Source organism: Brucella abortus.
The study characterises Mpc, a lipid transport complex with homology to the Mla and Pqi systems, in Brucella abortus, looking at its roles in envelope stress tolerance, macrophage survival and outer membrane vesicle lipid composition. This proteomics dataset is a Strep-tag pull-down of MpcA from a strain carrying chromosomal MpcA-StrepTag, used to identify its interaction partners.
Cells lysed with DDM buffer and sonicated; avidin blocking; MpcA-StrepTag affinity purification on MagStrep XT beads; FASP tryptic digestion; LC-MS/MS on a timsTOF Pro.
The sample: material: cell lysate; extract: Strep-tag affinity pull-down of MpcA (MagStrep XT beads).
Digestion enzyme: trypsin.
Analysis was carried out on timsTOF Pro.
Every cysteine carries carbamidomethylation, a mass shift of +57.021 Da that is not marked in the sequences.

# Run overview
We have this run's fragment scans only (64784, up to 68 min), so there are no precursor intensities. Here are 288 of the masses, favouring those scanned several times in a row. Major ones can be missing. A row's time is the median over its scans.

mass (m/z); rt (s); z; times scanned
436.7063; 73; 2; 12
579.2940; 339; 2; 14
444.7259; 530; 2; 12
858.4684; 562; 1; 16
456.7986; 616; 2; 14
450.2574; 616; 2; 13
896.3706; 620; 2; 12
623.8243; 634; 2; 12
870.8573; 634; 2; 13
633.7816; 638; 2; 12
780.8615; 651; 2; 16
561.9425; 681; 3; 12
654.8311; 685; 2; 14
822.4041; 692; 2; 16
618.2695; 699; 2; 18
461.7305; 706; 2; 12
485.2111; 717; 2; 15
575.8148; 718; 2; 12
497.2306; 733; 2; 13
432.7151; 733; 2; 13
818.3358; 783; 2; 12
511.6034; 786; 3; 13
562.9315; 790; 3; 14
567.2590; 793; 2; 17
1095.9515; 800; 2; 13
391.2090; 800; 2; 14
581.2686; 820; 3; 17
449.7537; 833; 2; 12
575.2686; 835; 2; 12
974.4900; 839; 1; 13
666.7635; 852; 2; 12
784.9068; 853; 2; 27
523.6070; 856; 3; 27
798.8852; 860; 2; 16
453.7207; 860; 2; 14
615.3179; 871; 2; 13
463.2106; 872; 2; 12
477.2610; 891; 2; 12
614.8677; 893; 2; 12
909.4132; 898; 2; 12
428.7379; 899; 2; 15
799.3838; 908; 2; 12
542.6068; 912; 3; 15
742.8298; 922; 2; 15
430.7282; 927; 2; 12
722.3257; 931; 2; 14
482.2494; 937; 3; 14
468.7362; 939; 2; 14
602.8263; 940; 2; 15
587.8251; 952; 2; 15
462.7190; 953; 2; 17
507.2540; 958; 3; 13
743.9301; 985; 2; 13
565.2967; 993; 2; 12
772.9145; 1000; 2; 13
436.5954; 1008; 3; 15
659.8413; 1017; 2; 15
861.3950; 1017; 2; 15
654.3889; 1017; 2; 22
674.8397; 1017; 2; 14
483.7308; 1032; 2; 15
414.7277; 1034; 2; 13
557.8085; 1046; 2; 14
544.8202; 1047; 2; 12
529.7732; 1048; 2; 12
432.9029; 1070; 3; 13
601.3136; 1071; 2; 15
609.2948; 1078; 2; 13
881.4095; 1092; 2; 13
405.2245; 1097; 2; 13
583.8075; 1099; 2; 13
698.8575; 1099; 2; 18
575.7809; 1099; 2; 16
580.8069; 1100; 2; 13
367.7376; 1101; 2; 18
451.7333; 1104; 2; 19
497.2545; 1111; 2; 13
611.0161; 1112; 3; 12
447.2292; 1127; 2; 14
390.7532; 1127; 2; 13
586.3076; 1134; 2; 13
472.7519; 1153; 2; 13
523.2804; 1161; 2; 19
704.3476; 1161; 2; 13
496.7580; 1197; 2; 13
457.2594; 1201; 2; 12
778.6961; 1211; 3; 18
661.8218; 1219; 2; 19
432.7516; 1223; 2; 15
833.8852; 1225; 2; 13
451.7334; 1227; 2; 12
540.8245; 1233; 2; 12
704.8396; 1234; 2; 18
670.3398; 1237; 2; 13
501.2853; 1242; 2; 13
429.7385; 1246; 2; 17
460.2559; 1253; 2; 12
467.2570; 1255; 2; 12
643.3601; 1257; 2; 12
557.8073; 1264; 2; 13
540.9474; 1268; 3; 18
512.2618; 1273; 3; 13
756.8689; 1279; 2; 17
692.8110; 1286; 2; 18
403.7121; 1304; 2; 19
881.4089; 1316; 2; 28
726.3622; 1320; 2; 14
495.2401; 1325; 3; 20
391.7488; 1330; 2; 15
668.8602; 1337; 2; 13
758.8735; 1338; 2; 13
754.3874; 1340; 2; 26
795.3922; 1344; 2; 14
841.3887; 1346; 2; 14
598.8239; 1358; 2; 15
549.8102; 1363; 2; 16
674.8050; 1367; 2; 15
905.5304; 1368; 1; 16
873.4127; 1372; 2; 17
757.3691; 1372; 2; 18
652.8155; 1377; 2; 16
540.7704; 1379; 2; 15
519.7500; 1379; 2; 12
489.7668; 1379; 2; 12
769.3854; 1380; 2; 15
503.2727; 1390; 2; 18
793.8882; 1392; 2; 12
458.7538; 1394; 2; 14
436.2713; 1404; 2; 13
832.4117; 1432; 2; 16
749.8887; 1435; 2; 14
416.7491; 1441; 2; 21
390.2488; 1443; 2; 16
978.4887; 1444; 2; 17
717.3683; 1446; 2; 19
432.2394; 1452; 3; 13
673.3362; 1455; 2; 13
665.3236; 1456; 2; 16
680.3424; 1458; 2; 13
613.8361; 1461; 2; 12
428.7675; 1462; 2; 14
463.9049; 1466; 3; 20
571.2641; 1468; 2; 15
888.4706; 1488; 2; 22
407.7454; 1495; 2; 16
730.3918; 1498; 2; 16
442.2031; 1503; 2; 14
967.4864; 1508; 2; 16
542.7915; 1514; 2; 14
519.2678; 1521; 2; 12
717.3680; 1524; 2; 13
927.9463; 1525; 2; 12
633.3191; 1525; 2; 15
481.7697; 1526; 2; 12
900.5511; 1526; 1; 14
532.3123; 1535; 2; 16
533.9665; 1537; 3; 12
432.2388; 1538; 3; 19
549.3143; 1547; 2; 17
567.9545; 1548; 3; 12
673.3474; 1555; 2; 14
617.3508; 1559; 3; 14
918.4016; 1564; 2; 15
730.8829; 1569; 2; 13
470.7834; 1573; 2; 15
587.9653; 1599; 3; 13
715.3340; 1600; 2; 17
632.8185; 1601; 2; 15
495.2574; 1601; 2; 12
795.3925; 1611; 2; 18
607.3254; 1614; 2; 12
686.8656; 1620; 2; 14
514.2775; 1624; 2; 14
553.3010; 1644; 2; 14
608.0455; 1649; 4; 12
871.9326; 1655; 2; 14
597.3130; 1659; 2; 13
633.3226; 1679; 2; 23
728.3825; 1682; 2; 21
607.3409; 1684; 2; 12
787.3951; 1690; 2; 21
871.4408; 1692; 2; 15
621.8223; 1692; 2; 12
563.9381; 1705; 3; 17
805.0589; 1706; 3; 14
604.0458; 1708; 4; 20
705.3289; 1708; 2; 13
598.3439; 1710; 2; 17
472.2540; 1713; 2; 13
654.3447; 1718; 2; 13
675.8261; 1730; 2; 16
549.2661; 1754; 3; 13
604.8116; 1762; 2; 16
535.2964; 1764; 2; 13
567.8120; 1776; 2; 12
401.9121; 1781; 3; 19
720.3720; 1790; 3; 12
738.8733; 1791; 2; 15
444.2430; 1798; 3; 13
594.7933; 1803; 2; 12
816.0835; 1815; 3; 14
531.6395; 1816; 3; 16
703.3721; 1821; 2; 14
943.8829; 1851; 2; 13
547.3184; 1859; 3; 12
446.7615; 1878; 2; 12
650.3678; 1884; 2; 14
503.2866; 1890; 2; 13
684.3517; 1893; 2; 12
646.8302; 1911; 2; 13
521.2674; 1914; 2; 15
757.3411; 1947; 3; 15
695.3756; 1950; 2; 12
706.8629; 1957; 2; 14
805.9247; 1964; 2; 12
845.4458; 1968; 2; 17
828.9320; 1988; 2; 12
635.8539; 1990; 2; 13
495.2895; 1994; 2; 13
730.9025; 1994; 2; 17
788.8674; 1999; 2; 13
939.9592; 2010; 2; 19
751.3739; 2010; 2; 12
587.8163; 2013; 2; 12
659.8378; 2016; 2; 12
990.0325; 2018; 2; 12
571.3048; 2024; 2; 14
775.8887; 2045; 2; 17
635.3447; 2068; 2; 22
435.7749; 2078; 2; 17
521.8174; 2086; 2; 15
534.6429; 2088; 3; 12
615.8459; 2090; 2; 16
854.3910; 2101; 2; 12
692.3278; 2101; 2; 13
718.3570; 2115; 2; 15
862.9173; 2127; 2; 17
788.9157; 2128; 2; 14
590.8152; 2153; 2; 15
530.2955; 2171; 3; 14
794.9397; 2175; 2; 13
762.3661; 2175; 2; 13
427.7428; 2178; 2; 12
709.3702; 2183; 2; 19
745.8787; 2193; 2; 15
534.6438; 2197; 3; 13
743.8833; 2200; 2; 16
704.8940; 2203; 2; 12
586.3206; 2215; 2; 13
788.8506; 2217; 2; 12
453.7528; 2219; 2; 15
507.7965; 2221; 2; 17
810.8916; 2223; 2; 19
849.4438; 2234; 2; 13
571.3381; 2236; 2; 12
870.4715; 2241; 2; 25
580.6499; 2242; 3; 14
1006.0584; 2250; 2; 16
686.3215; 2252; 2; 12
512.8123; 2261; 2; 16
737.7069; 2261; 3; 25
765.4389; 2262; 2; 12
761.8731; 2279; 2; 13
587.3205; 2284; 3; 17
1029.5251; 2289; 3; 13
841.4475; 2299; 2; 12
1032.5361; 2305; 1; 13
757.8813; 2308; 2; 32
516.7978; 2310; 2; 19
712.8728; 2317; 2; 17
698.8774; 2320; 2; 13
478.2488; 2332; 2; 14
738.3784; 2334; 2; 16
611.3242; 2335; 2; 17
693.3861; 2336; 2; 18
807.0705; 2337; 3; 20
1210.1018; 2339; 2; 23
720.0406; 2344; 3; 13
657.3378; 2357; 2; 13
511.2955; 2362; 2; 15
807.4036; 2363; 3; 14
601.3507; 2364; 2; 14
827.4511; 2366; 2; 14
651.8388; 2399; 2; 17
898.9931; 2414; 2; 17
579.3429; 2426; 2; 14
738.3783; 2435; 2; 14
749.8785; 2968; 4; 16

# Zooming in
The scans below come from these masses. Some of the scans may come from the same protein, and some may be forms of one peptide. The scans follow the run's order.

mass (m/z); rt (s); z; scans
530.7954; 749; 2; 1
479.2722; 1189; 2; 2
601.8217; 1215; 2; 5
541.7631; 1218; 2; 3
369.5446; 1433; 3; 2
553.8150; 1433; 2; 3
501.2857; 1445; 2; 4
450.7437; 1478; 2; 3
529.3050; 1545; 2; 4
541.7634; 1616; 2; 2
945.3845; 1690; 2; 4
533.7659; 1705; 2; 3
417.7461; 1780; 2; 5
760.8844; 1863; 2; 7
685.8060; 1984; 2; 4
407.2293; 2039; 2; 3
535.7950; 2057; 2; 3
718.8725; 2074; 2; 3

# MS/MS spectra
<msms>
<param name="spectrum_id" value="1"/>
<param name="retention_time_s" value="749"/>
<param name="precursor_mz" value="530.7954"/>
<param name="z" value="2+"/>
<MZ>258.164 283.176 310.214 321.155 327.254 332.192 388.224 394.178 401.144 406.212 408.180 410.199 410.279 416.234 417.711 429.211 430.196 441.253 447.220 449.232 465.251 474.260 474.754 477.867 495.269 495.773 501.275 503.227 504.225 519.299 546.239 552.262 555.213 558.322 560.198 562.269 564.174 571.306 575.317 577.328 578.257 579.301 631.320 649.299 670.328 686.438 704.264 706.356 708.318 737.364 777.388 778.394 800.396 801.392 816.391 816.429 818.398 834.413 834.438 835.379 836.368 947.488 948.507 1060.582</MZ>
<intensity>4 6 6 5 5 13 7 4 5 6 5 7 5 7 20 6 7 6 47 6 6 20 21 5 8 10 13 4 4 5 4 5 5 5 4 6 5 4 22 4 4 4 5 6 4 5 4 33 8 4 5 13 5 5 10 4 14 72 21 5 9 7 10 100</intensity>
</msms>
Peak labels: 332.192 (y3), 417.711 (y8++), 429.211 (y4-H2O), 430.196 (y4-NH3), 447.220 (y4), 449.232 (b9-NH3++), 474.260 (y9++), 575.317 (y5), 706.356 (y6), 777.388 (y7), 834.413 (y8), 947.488 (y9), 1060.582 (precursor)
Candidates, best first:
1. LIGAMKN(+0.98)GQK 98%
Protein: DUF1176 domain-containing protein (BruAb1_1498, Q57C08)

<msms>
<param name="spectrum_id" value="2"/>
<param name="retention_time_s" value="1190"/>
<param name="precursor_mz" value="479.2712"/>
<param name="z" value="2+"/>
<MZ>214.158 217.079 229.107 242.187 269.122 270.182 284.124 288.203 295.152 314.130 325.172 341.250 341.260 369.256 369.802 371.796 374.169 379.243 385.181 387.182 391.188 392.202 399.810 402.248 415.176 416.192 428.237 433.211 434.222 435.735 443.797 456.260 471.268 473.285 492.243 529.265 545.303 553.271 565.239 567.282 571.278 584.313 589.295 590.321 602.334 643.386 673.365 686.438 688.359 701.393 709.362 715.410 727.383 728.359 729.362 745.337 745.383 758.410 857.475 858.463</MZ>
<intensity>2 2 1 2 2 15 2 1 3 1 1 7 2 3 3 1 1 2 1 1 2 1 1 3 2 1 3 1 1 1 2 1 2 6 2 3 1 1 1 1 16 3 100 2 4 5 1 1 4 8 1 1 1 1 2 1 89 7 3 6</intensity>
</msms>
Peak labels: 242.187 (a3), 270.182 (b3), 295.152 (y5++), 369.256 (b4), 374.169 (y3-NH3), 391.188 (y3), 492.243 (y4), 571.278 (y5-H2O), 589.295 (y5), 688.359 (y6), 727.383 (y7-H2O), 728.359 (y7-NH3), 745.383 (y7), 858.463 (y8)
Candidates, best first:
1. VIGVPTSER 99%
Protein: Ribose-5-phosphate isomerase A (rpiA, Q57DB9)

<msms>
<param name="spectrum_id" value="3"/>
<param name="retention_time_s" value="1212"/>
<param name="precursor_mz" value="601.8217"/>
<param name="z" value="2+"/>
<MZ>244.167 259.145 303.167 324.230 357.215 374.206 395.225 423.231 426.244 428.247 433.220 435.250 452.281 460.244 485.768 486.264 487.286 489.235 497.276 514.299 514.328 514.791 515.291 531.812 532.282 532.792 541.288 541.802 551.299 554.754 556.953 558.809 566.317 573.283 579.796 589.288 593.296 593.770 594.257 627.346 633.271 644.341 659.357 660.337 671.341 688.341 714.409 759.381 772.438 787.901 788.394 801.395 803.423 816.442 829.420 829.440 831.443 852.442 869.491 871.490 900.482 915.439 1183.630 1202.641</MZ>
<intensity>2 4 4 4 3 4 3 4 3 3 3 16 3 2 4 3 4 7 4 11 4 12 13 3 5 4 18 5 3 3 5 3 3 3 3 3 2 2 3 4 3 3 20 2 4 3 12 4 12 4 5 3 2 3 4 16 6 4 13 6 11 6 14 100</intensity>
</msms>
Peak labels: 303.167 (b3), 374.206 (b4), 489.235 (b5), 497.276 (y4-NH3), 514.299 (y4), 514.791 (y9++), 515.291 (y9++ 13C), 671.341 (b7-H2O), 714.409 (y6), 829.440 (y7), 900.482 (y8), 915.439 (b9), 1202.641 (precursor)
Candidates, best first:
1. SSKADSIPELR 99%
Protein: DUF1176 domain-containing protein (BruAb1_1498, Q57C08)
Probably co-isolated: VKEDTVEIAKVESEPK (3+), giving 244.167 (y2), 357.215 (b3), 460.244 (y4), 589.288 (y5), 801.395 (b7), 816.442 (y7)

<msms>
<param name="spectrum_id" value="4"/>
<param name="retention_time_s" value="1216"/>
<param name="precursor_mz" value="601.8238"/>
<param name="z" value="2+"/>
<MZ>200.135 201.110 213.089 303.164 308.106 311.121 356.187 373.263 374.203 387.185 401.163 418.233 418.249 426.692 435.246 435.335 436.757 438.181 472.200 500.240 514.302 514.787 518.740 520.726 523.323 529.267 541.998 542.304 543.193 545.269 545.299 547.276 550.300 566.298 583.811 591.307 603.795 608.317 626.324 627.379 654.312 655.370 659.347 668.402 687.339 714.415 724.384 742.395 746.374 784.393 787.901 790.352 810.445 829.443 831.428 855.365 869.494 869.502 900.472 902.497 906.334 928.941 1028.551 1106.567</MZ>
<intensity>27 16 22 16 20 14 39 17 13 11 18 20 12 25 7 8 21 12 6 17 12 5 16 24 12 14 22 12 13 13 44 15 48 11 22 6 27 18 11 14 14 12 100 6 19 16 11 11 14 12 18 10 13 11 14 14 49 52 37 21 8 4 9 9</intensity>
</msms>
Same precursor as scan 3 and at about the same time. Recurring here: scan 3's b3, b4, y4, y6, y7, y8 and y9++.
Peak labels: 303.164 (b3), 356.187 (b4-H2O), 374.203 (b4), 472.200 (b5-NH3), 514.302 (y4), 514.787 (y9++), 627.379 (y5), 714.415 (y6), 829.443 (y7), 900.472 (y8)
Candidates, best first:
1. SSKADSIPELR 90%
Protein: DUF1176 domain-containing protein (BruAb1_1498, Q57C08)

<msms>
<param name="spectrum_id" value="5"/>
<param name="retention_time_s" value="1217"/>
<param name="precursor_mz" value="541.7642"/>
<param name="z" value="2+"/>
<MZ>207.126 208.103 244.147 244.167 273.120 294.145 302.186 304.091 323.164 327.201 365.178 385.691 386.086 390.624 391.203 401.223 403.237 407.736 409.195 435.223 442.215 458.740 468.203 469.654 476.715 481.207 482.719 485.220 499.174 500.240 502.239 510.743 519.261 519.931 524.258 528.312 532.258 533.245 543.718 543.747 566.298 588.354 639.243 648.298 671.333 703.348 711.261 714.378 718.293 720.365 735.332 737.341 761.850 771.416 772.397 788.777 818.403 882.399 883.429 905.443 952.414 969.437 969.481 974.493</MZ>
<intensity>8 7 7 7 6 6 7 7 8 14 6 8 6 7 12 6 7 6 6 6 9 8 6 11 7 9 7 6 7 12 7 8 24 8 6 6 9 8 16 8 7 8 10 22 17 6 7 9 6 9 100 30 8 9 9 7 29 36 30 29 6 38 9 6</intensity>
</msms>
Peak labels: 244.167 (y2), 327.201 (y3-CH4SO), 391.203 (y3), 435.223 (b4), 476.715 (y8-NH3++), 485.220 (y8++), 502.239 (y4-NH3), 519.261 (y4), 533.245 (precursor-NH3++), 648.298 (y5), 671.333 (y6-CH4SO), 718.293 (y6-NH3), 735.332 (y6), 818.403 (y7-CH4SO), 882.399 (y7), 952.414 (y8-NH3), 969.437 (y8)
Candidates, best first:
1. LSFSEQM(+15.99)PK 99%
Protein: DUF1176 domain-containing protein (BruAb1_1498, Q57C08)

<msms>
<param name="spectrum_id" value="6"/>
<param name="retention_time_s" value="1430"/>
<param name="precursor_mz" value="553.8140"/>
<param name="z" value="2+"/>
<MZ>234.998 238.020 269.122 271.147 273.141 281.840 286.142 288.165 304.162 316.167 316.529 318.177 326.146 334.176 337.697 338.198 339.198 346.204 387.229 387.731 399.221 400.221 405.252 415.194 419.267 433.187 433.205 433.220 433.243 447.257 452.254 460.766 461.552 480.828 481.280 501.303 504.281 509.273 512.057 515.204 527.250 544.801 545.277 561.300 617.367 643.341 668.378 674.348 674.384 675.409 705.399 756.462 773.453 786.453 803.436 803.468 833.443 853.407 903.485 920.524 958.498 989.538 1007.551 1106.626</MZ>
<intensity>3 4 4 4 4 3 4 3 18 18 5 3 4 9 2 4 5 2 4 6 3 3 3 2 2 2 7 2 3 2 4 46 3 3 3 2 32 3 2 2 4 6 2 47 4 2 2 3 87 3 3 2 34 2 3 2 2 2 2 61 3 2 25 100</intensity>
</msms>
Peak labels: 304.162 (y2), 316.167 (b3-H2O), 334.176 (b3), 337.697 (y5++), 387.229 (y6++), 405.252 (a4), 415.194 (y3-H2O), 433.205 (y3), 433.243 (b4), 452.254 (y7-NH3++), 460.766 (y7++), 504.281 (y8++), 561.300 (y4), 674.384 (y5), 773.453 (y6), 803.468 (b7), 920.524 (y7), 989.538 (y8-H2O), 1007.551 (y8), 1106.626 (precursor)
Candidates, best first:
1. VSFVLKEER 99%
Protein: DUF1176 domain-containing protein (BruAb1_1498, Q57C08)

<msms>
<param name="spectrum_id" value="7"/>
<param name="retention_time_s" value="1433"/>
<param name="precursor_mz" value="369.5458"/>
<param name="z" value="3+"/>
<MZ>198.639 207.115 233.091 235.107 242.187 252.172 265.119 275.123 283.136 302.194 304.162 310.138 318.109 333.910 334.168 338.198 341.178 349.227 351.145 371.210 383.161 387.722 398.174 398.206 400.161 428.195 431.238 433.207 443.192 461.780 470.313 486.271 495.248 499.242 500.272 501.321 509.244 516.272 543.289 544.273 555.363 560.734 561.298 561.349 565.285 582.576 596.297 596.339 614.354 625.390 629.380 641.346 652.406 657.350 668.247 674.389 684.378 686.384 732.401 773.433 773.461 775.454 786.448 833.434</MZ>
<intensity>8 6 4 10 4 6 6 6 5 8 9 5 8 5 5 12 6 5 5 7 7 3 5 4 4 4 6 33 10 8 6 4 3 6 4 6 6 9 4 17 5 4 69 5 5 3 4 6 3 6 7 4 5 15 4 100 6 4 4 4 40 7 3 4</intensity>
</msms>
The same neutral mass as scan 6, at another charge and at about the same time. Shared peaks include that scan's y2, y3, y4, y5 and y6.
Peak labels: 207.115 (internal-SF-CO), 235.107 (internal-SF), 242.187 (internal-LK), 304.162 (y2), 433.207 (y3), 500.272 (internal-LKEE), 543.289 (y4-H2O), 544.273 (y4-NH3), 561.298 (y4), 657.350 (y5-NH3), 674.389 (y5), 773.461 (y6), 786.448 (b7-NH3)
Candidates, best first:
1. VSFVLKEER 99%
Protein: DUF1176 domain-containing protein (BruAb1_1498, Q57C08)

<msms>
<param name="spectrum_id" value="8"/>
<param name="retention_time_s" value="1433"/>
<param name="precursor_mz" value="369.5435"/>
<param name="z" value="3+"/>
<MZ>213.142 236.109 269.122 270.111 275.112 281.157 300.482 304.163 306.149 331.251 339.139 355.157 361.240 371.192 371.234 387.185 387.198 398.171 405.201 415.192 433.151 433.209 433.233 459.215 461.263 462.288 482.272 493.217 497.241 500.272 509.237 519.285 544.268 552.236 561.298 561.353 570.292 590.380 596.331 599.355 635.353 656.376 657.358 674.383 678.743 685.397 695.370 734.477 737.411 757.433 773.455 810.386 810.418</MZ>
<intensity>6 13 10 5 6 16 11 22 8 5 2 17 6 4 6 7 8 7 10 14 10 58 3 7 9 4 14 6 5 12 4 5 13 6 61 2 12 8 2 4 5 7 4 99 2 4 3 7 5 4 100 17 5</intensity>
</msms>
The same neutral mass as scan 6, in a different charge state and at about the same time. Shared peaks include that scan's y2, y3, y4, y5 and y6.
Peak labels: 281.157 (y4++), 304.163 (y2), 415.192 (y3-H2O), 433.209 (y3), 500.272 (internal-LKEE), 544.268 (y4-NH3), 561.298 (y4), 656.376 (y5-H2O), 657.358 (y5-NH3), 674.383 (y5), 773.455 (y6)
Candidates, best first:
1. VSFVLKEER 99%
Protein: DUF1176 domain-containing protein (BruAb1_1498, Q57C08)

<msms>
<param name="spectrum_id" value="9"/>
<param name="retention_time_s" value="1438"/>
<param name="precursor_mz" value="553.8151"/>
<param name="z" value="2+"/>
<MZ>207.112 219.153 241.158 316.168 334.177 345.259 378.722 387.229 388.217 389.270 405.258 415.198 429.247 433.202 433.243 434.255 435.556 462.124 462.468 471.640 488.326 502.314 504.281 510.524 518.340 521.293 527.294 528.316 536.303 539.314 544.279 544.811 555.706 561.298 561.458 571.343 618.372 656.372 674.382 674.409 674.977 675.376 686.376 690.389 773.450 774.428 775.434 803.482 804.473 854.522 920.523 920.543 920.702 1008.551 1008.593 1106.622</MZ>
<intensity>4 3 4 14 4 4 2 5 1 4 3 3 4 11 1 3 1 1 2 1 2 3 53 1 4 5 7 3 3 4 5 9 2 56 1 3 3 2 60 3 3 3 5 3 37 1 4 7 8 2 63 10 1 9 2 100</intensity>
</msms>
Same neutral mass as scan 7, at another charge and at about the same time. The peaks in common include that scan's y3, y4, y5 and y6.
Peak labels: 316.168 (b3-H2O), 334.177 (b3), 387.229 (y6++), 415.198 (y3-H2O), 433.202 (y3), 433.243 (b4), 504.281 (y8++), 528.316 (b5-H2O), 544.279 (y4-NH3), 544.811 (precursor-H2O++), 561.298 (y4), 656.372 (y5-H2O), 674.382 (y5), 773.450 (y6), 920.523 (y7), 1106.622 (precursor)
Candidates, best first:
1. VSFVLKEER 99%
Protein: DUF1176 domain-containing protein (BruAb1_1498, Q57C08)

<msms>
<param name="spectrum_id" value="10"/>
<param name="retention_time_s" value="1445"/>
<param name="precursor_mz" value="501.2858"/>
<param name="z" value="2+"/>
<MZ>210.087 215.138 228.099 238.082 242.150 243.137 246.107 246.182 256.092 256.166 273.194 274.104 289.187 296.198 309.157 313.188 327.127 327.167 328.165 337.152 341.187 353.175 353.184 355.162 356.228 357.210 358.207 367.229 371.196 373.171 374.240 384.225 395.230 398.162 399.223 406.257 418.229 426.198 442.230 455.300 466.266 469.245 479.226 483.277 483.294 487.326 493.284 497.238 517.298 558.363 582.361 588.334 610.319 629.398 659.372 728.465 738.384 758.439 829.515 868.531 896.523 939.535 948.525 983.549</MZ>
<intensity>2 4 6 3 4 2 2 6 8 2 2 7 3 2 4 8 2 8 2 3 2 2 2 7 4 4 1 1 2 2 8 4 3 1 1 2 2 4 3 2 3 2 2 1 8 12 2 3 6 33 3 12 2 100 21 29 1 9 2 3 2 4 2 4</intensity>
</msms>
Peak labels: 242.150 (internal-LQ), 246.107 (a3), 246.182 (y2), 256.092 (b3-H2O), 256.166 (internal-AAL), 274.104 (b3), 313.188 (internal-ALQ), 355.162 (b4-H2O), 356.228 (y3-H2O), 357.210 (y3-NH3), 373.171 (b4), 374.240 (y3), 384.225 (internal-AALQ), 406.257 (y8-H2O++), 426.198 (b5-H2O), 487.326 (y4), 497.238 (b6-H2O), 558.363 (y5), 610.319 (b7-H2O), 629.398 (y6), 728.465 (y7), 738.384 (b8-H2O), 829.515 (y8), 868.531 (y9-H2O)
Candidates, best first:
1. DGTVAALQVK 99%
Protein: DUF1176 domain-containing protein (BruAb1_1498, Q57C08)
Probably co-isolated: ELVAAVEAAK (2+), giving 289.187 (y3), 418.229 (y4), 517.298 (y5), 588.334 (y6), 659.372 (y7), 758.439 (y8)

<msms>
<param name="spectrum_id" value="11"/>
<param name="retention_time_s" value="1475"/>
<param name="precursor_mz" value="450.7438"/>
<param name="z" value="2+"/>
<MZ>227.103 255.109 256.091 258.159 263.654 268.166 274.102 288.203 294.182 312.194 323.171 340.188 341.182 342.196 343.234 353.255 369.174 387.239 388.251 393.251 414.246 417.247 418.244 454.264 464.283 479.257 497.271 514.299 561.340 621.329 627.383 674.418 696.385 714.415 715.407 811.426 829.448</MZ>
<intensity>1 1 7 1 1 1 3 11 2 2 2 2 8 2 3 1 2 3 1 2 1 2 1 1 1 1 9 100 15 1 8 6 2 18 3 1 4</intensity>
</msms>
Compared with scan 3, the neutral mass is about 302.16 Da lighter. The peaks in common include scan 3's y4, y6 and y7.
Peak labels: 227.103 (internal-PE), 256.091 (b3-H2O), 274.102 (b3), 288.203 (y2), 340.188 (internal-IPE), 369.174 (b4-H2O), 417.247 (y3), 497.271 (y4-NH3), 514.299 (y4), 627.383 (y5), 714.415 (y6), 811.426 (y7-H2O), 829.448 (y7)
Candidates, best first:
1. ADSIPELR 99%
Protein: DUF1176 domain-containing protein (BruAb1_1498, Q57C08)

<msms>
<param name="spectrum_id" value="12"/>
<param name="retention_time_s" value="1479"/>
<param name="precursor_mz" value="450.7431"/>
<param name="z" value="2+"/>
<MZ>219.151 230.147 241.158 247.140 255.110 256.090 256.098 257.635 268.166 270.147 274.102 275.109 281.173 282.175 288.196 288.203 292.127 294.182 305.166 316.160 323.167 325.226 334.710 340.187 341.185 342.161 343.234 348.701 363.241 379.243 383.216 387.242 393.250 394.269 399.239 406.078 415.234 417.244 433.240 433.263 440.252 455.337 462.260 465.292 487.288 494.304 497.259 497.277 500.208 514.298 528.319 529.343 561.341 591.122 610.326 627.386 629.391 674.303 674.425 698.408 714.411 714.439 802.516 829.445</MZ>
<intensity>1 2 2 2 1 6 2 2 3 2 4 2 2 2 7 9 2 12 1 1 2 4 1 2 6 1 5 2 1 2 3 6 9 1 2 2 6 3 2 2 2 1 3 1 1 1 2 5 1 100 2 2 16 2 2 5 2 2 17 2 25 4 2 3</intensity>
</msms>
The same precursor as scan 11 and at about the same time. Recurring here: that scan's b3, y2, y3, y4, y5, y6 and y7.
Peak labels: 256.090 (b3-H2O), 274.102 (b3), 288.203 (y2), 340.187 (internal-IPE), 348.701 (y6-H2O++), 399.239 (y3-H2O), 417.244 (y3), 497.277 (y4-NH3), 514.298 (y4), 627.386 (y5), 714.411 (y6), 829.445 (y7)
Candidates, best first:
1. ADSIPELR 99%
Protein: DUF1176 domain-containing protein (BruAb1_1498, Q57C08)

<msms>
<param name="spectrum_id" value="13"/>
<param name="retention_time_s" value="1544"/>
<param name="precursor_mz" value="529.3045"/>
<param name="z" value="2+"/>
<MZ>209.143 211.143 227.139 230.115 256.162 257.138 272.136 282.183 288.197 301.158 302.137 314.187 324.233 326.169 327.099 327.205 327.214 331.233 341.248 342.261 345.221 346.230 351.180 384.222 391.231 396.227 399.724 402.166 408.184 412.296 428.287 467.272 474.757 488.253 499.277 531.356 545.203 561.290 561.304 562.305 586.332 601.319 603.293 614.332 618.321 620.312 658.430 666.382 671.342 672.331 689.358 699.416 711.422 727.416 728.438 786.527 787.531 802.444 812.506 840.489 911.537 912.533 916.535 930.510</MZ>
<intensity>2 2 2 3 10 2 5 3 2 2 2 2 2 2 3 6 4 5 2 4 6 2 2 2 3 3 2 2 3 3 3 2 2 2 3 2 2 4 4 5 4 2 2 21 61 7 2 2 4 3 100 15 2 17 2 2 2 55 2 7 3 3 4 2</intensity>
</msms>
Peak labels: 230.115 (internal-AGT), 256.162 (b3), 327.214 (y3-H2O), 345.221 (y3), 561.304 (y5), 618.321 (y6), 671.342 (y7-H2O), 672.331 (y7-NH3), 689.358 (y7), 802.444 (y8)
Candidates, best first:
1. AAIIAGTDGIR 99%
Protein: Ribose-5-phosphate isomerase A (rpiA, Q57DB9)

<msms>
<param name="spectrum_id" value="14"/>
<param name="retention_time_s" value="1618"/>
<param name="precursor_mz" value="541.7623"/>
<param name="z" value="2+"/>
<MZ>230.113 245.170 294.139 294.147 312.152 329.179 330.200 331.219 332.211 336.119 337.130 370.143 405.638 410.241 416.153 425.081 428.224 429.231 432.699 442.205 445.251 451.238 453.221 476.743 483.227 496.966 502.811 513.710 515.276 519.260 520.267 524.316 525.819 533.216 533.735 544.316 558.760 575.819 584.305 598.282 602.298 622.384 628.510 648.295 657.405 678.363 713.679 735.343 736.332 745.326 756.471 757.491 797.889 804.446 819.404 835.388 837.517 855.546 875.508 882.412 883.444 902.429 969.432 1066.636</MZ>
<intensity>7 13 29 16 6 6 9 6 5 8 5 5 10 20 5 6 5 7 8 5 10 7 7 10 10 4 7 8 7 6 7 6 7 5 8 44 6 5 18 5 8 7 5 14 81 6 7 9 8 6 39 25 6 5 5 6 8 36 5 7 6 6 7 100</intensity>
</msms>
Same precursor as scan 5, but 7 min later. Shared peaks include scan 5's y4, y5, y6, y7 and y8.
Peak labels: 432.699 (y7-H2O++), 519.260 (y4), 584.305 (y5-CH4SO), 648.295 (y5), 735.343 (y6), 882.412 (y7), 969.432 (y8)
Candidates, best first:
1. LSFSEQM(+15.99)PK 90%
Protein: DUF1176 domain-containing protein (BruAb1_1498, Q57C08)

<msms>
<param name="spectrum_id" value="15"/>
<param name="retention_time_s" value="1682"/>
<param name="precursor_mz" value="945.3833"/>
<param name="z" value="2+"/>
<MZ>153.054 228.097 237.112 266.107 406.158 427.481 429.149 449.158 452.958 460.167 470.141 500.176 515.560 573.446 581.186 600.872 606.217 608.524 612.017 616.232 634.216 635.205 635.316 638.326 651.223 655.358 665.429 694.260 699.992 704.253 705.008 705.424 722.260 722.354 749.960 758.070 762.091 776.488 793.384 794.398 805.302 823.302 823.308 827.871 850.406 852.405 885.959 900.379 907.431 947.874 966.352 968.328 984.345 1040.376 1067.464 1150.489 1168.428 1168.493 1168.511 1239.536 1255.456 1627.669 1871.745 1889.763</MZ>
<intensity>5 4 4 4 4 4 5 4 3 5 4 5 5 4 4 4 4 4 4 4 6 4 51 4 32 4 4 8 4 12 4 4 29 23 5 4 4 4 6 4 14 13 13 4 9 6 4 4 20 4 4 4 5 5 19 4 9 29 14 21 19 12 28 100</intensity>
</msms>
Peak labels: 635.316 (y5), 651.223 (b6), 704.253 (b7-H2O), 722.260 (b7), 722.354 (y6), 793.384 (y7), 805.302 (b8-H2O), 823.308 (b8), 850.406 (y8), 907.431 (y9), 1040.376 (b10), 1067.464 (y10), 1150.489 (y11-H2O), 1168.428 (b12), 1168.511 (y11), 1239.536 (y12), 1255.456 (b13), 1627.669 (y16), 1889.763 (precursor)
Candidates, best first:
1. DFSDDAATCGGASPESFR 99%
Protein: DUF1176 domain-containing protein (BruAb1_1498, Q57C08)

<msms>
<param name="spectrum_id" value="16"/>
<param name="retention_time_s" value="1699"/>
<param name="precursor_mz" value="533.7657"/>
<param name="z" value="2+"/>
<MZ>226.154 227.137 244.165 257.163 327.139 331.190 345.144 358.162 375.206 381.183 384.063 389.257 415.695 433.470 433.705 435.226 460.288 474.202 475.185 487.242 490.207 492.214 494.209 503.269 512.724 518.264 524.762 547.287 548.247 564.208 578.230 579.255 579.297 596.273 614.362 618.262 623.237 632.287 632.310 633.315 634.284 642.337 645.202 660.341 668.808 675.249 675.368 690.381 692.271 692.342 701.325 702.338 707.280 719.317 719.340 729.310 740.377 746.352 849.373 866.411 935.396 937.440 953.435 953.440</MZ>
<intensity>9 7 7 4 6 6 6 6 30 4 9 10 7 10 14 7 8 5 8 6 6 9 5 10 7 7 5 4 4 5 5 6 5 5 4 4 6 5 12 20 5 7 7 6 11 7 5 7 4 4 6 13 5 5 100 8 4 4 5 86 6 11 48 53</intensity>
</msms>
Compared with scan 14, this peptide measures about 15.99 Da lighter. Moved by the same mass: that scan's y4 to 503.269, y5 to 632.310, y6 to 719.340, y7 to 866.411, y8 to 953.440.
Peak labels: 226.154 (y2-H2O), 227.137 (y2-NH3), 244.165 (y2), 345.144 (internal-SEQ), 375.206 (y3), 433.705 (y7++), 435.226 (b4), 503.269 (y4), 524.762 (precursor-H2O++), 632.310 (y5), 701.325 (y6-H2O), 719.340 (y6), 849.373 (y7-NH3), 866.411 (y7), 953.440 (y8)
Candidates, best first:
1. LSFSEQMPK 99%
Protein: DUF1176 domain-containing protein (BruAb1_1498, Q57C08)

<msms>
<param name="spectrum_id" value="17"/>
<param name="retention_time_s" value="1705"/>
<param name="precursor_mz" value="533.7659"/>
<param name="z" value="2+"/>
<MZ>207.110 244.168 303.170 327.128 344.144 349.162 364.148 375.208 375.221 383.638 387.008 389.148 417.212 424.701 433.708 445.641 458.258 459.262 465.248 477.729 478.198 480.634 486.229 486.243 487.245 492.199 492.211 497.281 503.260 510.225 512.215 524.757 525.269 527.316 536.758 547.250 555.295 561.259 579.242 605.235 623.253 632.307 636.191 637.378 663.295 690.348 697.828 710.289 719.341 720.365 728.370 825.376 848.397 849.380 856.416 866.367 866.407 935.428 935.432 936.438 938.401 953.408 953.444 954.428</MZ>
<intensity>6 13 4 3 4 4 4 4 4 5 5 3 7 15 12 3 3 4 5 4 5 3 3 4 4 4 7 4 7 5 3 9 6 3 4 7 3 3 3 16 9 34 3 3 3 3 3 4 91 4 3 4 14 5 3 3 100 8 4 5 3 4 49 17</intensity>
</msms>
The same precursor as scan 16 and at about the same time. Recurring here: that scan's y2, y3, y4, y5, y6, y7, y7++ and y8.
Peak labels: 244.168 (y2), 364.148 (internal-FSE), 375.208 (y3), 389.148 (internal-EQM), 417.212 (b4-H2O), 424.701 (y7-H2O++), 433.708 (y7++), 486.243 (y4-NH3), 492.211 (internal-FSEQ), 503.260 (y4), 524.757 (precursor-H2O++), 632.307 (y5), 719.341 (y6), 848.397 (y7-H2O), 849.380 (y7-NH3), 866.407 (y7), 935.428 (y8-H2O), 936.438 (y8-H2O 13C), 953.444 (y8)
Candidates, best first:
1. LSFSEQMPK 99%
Protein: DUF1176 domain-containing protein (BruAb1_1498, Q57C08)

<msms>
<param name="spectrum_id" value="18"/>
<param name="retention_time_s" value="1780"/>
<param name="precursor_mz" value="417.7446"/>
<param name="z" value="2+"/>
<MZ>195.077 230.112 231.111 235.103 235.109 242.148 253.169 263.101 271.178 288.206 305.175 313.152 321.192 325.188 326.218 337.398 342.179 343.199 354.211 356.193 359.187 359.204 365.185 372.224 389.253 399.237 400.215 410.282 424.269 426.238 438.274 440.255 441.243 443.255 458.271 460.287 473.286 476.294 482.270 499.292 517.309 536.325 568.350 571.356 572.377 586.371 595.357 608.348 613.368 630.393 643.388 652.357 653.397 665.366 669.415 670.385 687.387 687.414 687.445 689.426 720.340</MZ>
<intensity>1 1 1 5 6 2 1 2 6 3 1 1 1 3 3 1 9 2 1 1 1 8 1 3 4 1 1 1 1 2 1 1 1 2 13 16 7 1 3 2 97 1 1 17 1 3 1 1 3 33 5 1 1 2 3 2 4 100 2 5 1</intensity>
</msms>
Peak labels: 230.112 (internal-GAT), 242.148 (internal-LGA), 271.178 (y2-NH3), 288.206 (y2), 343.199 (internal-LGAT), 372.224 (y3-NH3), 389.253 (y3), 460.287 (y4), 517.309 (y5), 613.368 (y6-NH3), 630.393 (y6), 670.385 (y7-NH3), 687.414 (y7)
Candidates, best first:
1. FGLGATIR 99%
Protein: Ribose-5-phosphate isomerase A (rpiA, Q57DB9)

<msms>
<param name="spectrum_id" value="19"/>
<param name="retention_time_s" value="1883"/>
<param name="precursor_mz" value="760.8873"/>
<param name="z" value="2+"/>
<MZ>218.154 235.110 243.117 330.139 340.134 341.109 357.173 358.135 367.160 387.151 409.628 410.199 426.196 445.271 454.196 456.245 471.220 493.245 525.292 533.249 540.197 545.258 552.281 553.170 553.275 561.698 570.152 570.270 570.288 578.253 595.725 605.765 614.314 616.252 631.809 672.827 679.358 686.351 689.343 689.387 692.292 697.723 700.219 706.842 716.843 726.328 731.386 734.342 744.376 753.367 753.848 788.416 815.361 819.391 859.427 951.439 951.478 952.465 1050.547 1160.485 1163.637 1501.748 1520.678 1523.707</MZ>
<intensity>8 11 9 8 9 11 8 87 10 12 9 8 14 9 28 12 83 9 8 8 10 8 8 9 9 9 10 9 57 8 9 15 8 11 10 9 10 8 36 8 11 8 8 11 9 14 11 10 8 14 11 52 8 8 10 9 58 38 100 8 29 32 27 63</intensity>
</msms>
Peak labels: 330.139 (a3), 341.109 (b3-NH3), 358.135 (b3), 454.196 (b4-NH3), 456.245 (internal-NELV), 471.220 (b4), 552.281 (b5-H2O), 570.288 (b5), 689.343 (y7), 788.416 (y8), 951.478 (y9), 1050.547 (y10), 1163.637 (y11)
Candidates, best first:
1. NNELVYVDEAGVAK 99%
Protein: DUF1176 domain-containing protein (BruAb1_1498, Q57C08)

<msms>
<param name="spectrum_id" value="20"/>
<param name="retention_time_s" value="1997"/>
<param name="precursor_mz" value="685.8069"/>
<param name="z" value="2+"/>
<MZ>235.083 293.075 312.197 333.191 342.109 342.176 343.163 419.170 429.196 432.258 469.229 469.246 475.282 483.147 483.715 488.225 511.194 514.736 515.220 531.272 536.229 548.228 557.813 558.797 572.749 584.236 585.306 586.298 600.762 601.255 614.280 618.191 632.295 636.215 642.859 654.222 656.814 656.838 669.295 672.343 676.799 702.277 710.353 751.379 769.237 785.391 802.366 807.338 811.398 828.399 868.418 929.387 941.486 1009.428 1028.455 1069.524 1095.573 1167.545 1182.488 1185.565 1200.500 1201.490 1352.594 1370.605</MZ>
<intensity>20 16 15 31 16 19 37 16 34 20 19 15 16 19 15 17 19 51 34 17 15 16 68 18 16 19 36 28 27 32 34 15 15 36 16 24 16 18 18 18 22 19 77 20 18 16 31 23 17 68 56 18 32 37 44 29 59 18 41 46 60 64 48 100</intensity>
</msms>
Peak labels: 333.191 (y2), 343.163 (b4), 432.258 (y3), 514.736 (y8++), 600.762 (y10++), 676.799 (precursor-H2O++), 710.353 (y5), 811.398 (y6), 868.418 (y7), 1028.455 (y8), 1182.488 (y10-H2O), 1200.500 (y10), 1370.605 (precursor)
Candidates, best first:
1. GIGDCGTYDVWK 99%
Protein: DUF1176 domain-containing protein (BruAb1_1498, Q57C08)

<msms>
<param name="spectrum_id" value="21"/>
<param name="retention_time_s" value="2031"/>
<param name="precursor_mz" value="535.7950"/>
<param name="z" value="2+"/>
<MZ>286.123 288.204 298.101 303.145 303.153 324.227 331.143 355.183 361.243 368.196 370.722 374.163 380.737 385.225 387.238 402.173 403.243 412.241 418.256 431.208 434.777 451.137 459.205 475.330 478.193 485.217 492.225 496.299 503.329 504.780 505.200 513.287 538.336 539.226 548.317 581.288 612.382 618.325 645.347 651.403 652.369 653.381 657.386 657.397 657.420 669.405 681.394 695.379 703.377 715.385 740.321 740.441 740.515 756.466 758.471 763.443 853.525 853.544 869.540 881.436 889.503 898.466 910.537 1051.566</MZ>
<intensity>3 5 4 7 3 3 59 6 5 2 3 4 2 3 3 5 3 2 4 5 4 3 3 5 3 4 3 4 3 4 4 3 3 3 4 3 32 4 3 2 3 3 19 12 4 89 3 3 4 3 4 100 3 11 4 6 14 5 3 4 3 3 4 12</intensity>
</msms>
Peak labels: 288.204 (y2), 303.145 (a3), 331.143 (b3), 370.722 (y7++), 385.225 (y3-NH3), 431.208 (a5), 459.205 (b5), 612.382 (y5), 652.369 (y6-NH3), 669.405 (y6), 740.441 (y7), 853.525 (y8), 910.537 (y9)
Candidates, best first:
1. CGLAGPLNLR 99%
Protein: Ribose-5-phosphate isomerase A (rpiA, Q57DB9)

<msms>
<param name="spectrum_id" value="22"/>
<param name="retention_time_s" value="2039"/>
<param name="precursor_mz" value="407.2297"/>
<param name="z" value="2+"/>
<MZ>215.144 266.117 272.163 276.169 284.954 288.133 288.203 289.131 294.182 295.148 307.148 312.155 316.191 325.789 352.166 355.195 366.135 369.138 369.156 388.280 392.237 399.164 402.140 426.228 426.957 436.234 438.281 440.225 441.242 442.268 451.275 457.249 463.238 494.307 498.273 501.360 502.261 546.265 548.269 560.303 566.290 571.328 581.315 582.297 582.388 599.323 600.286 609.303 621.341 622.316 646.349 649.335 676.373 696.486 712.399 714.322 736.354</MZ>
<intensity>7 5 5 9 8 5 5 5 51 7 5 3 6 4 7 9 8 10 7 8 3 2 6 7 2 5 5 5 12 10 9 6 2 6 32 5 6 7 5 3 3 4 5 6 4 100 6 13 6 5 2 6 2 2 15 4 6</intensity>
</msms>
Peak labels: 272.163 (internal-LTG), 294.182 (y2), 295.148 (internal-FF), 316.191 (b3), 352.166 (internal-GFF), 355.195 (b4-H2O), 441.242 (y3), 498.273 (y4), 502.261 (b5-H2O), 581.315 (y5-H2O), 582.297 (y5-NH3), 599.323 (y5), 649.335 (b6-H2O), 712.399 (y6)
Candidates, best first:
1. TLTGFFK 99%
Protein: DUF1176 domain-containing protein (BruAb1_1498, Q57C08)

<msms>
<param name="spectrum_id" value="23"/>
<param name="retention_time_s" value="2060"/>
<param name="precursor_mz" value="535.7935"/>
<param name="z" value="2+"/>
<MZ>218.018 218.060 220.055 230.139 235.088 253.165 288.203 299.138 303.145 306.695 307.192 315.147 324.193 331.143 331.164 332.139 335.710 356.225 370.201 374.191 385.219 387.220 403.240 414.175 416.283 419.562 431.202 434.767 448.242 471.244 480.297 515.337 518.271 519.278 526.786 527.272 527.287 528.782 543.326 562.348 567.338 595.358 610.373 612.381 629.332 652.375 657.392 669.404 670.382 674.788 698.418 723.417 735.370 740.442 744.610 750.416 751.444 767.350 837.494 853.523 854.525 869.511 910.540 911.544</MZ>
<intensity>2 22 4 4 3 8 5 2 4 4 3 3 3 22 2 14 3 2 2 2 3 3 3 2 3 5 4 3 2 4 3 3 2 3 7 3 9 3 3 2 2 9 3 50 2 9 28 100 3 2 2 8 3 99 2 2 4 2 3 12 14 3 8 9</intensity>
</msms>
Same precursor as scan 21 and at about the same time. Shared peaks include scan 21's b3, y2, y5, y6, y7, y8 and y9.
Peak labels: 218.060 (b2), 288.203 (y2), 303.145 (a3), 306.695 (y5++), 331.143 (b3), 385.219 (y3-NH3), 526.786 (precursor-H2O++), 527.272 (precursor-NH3++), 595.358 (y5-NH3), 612.381 (y5), 652.375 (y6-NH3), 669.404 (y6), 723.417 (y7-NH3), 740.442 (y7), 853.523 (y8), 910.540 (y9), 911.544 (y9 13C)
Candidates, best first:
1. CGLAGPLNLR 99%
Protein: Ribose-5-phosphate isomerase A (rpiA, Q57DB9)

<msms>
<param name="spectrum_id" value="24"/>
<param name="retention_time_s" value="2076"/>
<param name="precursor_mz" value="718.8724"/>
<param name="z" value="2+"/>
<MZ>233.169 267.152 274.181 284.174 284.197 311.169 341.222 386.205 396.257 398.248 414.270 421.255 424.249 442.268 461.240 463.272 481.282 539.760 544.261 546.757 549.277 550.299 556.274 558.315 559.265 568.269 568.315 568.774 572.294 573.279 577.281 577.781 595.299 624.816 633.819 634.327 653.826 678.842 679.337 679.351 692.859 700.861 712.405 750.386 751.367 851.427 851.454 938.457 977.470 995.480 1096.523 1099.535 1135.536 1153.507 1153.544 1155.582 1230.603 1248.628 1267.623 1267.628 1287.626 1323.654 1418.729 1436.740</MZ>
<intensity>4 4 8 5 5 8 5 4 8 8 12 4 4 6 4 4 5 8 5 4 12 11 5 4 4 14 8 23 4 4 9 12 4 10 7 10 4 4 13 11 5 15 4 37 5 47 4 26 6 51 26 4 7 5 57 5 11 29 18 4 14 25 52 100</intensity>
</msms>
Peak labels: 284.197 (b3), 341.222 (b4), 414.270 (a5), 421.255 (y3), 424.249 (b5-H2O), 442.268 (b5), 481.282 (b6-H2O), 539.760 (y10-H2O++), 550.299 (y4), 568.269 (y11-H2O++), 568.315 (b7-H2O), 568.774 (y11-NH3++), 577.281 (y11++), 577.781 (y11++ 13C), 624.816 (y12-H2O++), 633.819 (y12++), 653.826 (y13-NH3++), 679.337 (y5), 750.386 (y6), 851.427 (y7), 938.457 (y8), 977.470 (y9-H2O), 995.480 (y9), 1096.523 (y10), 1135.536 (y11-H2O), 1153.544 (y11), 1248.628 (y12-H2O), 1323.654 (y13), 1436.740 (precursor)
Candidates, best first:
1. LGIGTGSTAEEFVR 99%
Protein: Ribose-5-phosphate isomerase A (rpiA, Q57DB9)

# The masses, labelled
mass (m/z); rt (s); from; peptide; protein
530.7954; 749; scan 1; LIGAMKN(+0.98)GQK; DUF1176 domain-containing protein (Q57C08)
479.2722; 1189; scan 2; VIGVPTSER; rpiA
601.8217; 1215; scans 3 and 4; SSKADSIPELR; DUF1176 domain-containing protein (Q57C08)
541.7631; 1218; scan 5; LSFSEQM(+15.99)PK; DUF1176 domain-containing protein (Q57C08)
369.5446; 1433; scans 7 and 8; VSFVLKEER; DUF1176 domain-containing protein (Q57C08)
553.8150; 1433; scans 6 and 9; VSFVLKEER; DUF1176 domain-containing protein (Q57C08)
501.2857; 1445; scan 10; DGTVAALQVK; DUF1176 domain-containing protein (Q57C08)
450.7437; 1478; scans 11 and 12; ADSIPELR; DUF1176 domain-containing protein (Q57C08)
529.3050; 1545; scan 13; AAIIAGTDGIR; rpiA
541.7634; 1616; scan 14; LSFSEQM(+15.99)PK; DUF1176 domain-containing protein (Q57C08)
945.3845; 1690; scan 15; DFSDDAATCGGASPESFR; DUF1176 domain-containing protein (Q57C08)
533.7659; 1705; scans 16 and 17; LSFSEQMPK; DUF1176 domain-containing protein (Q57C08)
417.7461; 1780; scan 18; FGLGATIR; rpiA
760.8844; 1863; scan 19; NNELVYVDEAGVAK; DUF1176 domain-containing protein (Q57C08)
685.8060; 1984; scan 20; GIGDCGTYDVWK; DUF1176 domain-containing protein (Q57C08)
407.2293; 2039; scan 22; TLTGFFK; DUF1176 domain-containing protein (Q57C08)
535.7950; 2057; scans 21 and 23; CGLAGPLNLR; rpiA
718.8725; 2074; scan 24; LGIGTGSTAEEFVR; rpiA

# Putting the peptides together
- Scans 1, 3, 4, 5, 6, 7, 8, 9, 10, 11, 12, 14, 15, 16, 17, 19, 20 and 22: 10 peptides of DUF1176 domain-containing protein (BruAb1_1498, Q57C08). These scans cover residues 56-75, 100-123, 154-163, 190-207, 277-283, 286-297 and 306-314 of its 339 residues.
- Scans 2, 13, 18, 21, 23 and 24: 5 peptides of Ribose-5-phosphate isomerase A (rpiA, Q57DB9). These scans cover residues 25-38, 50-58, 141-148, 157-166 and 217-227 of its 232 residues.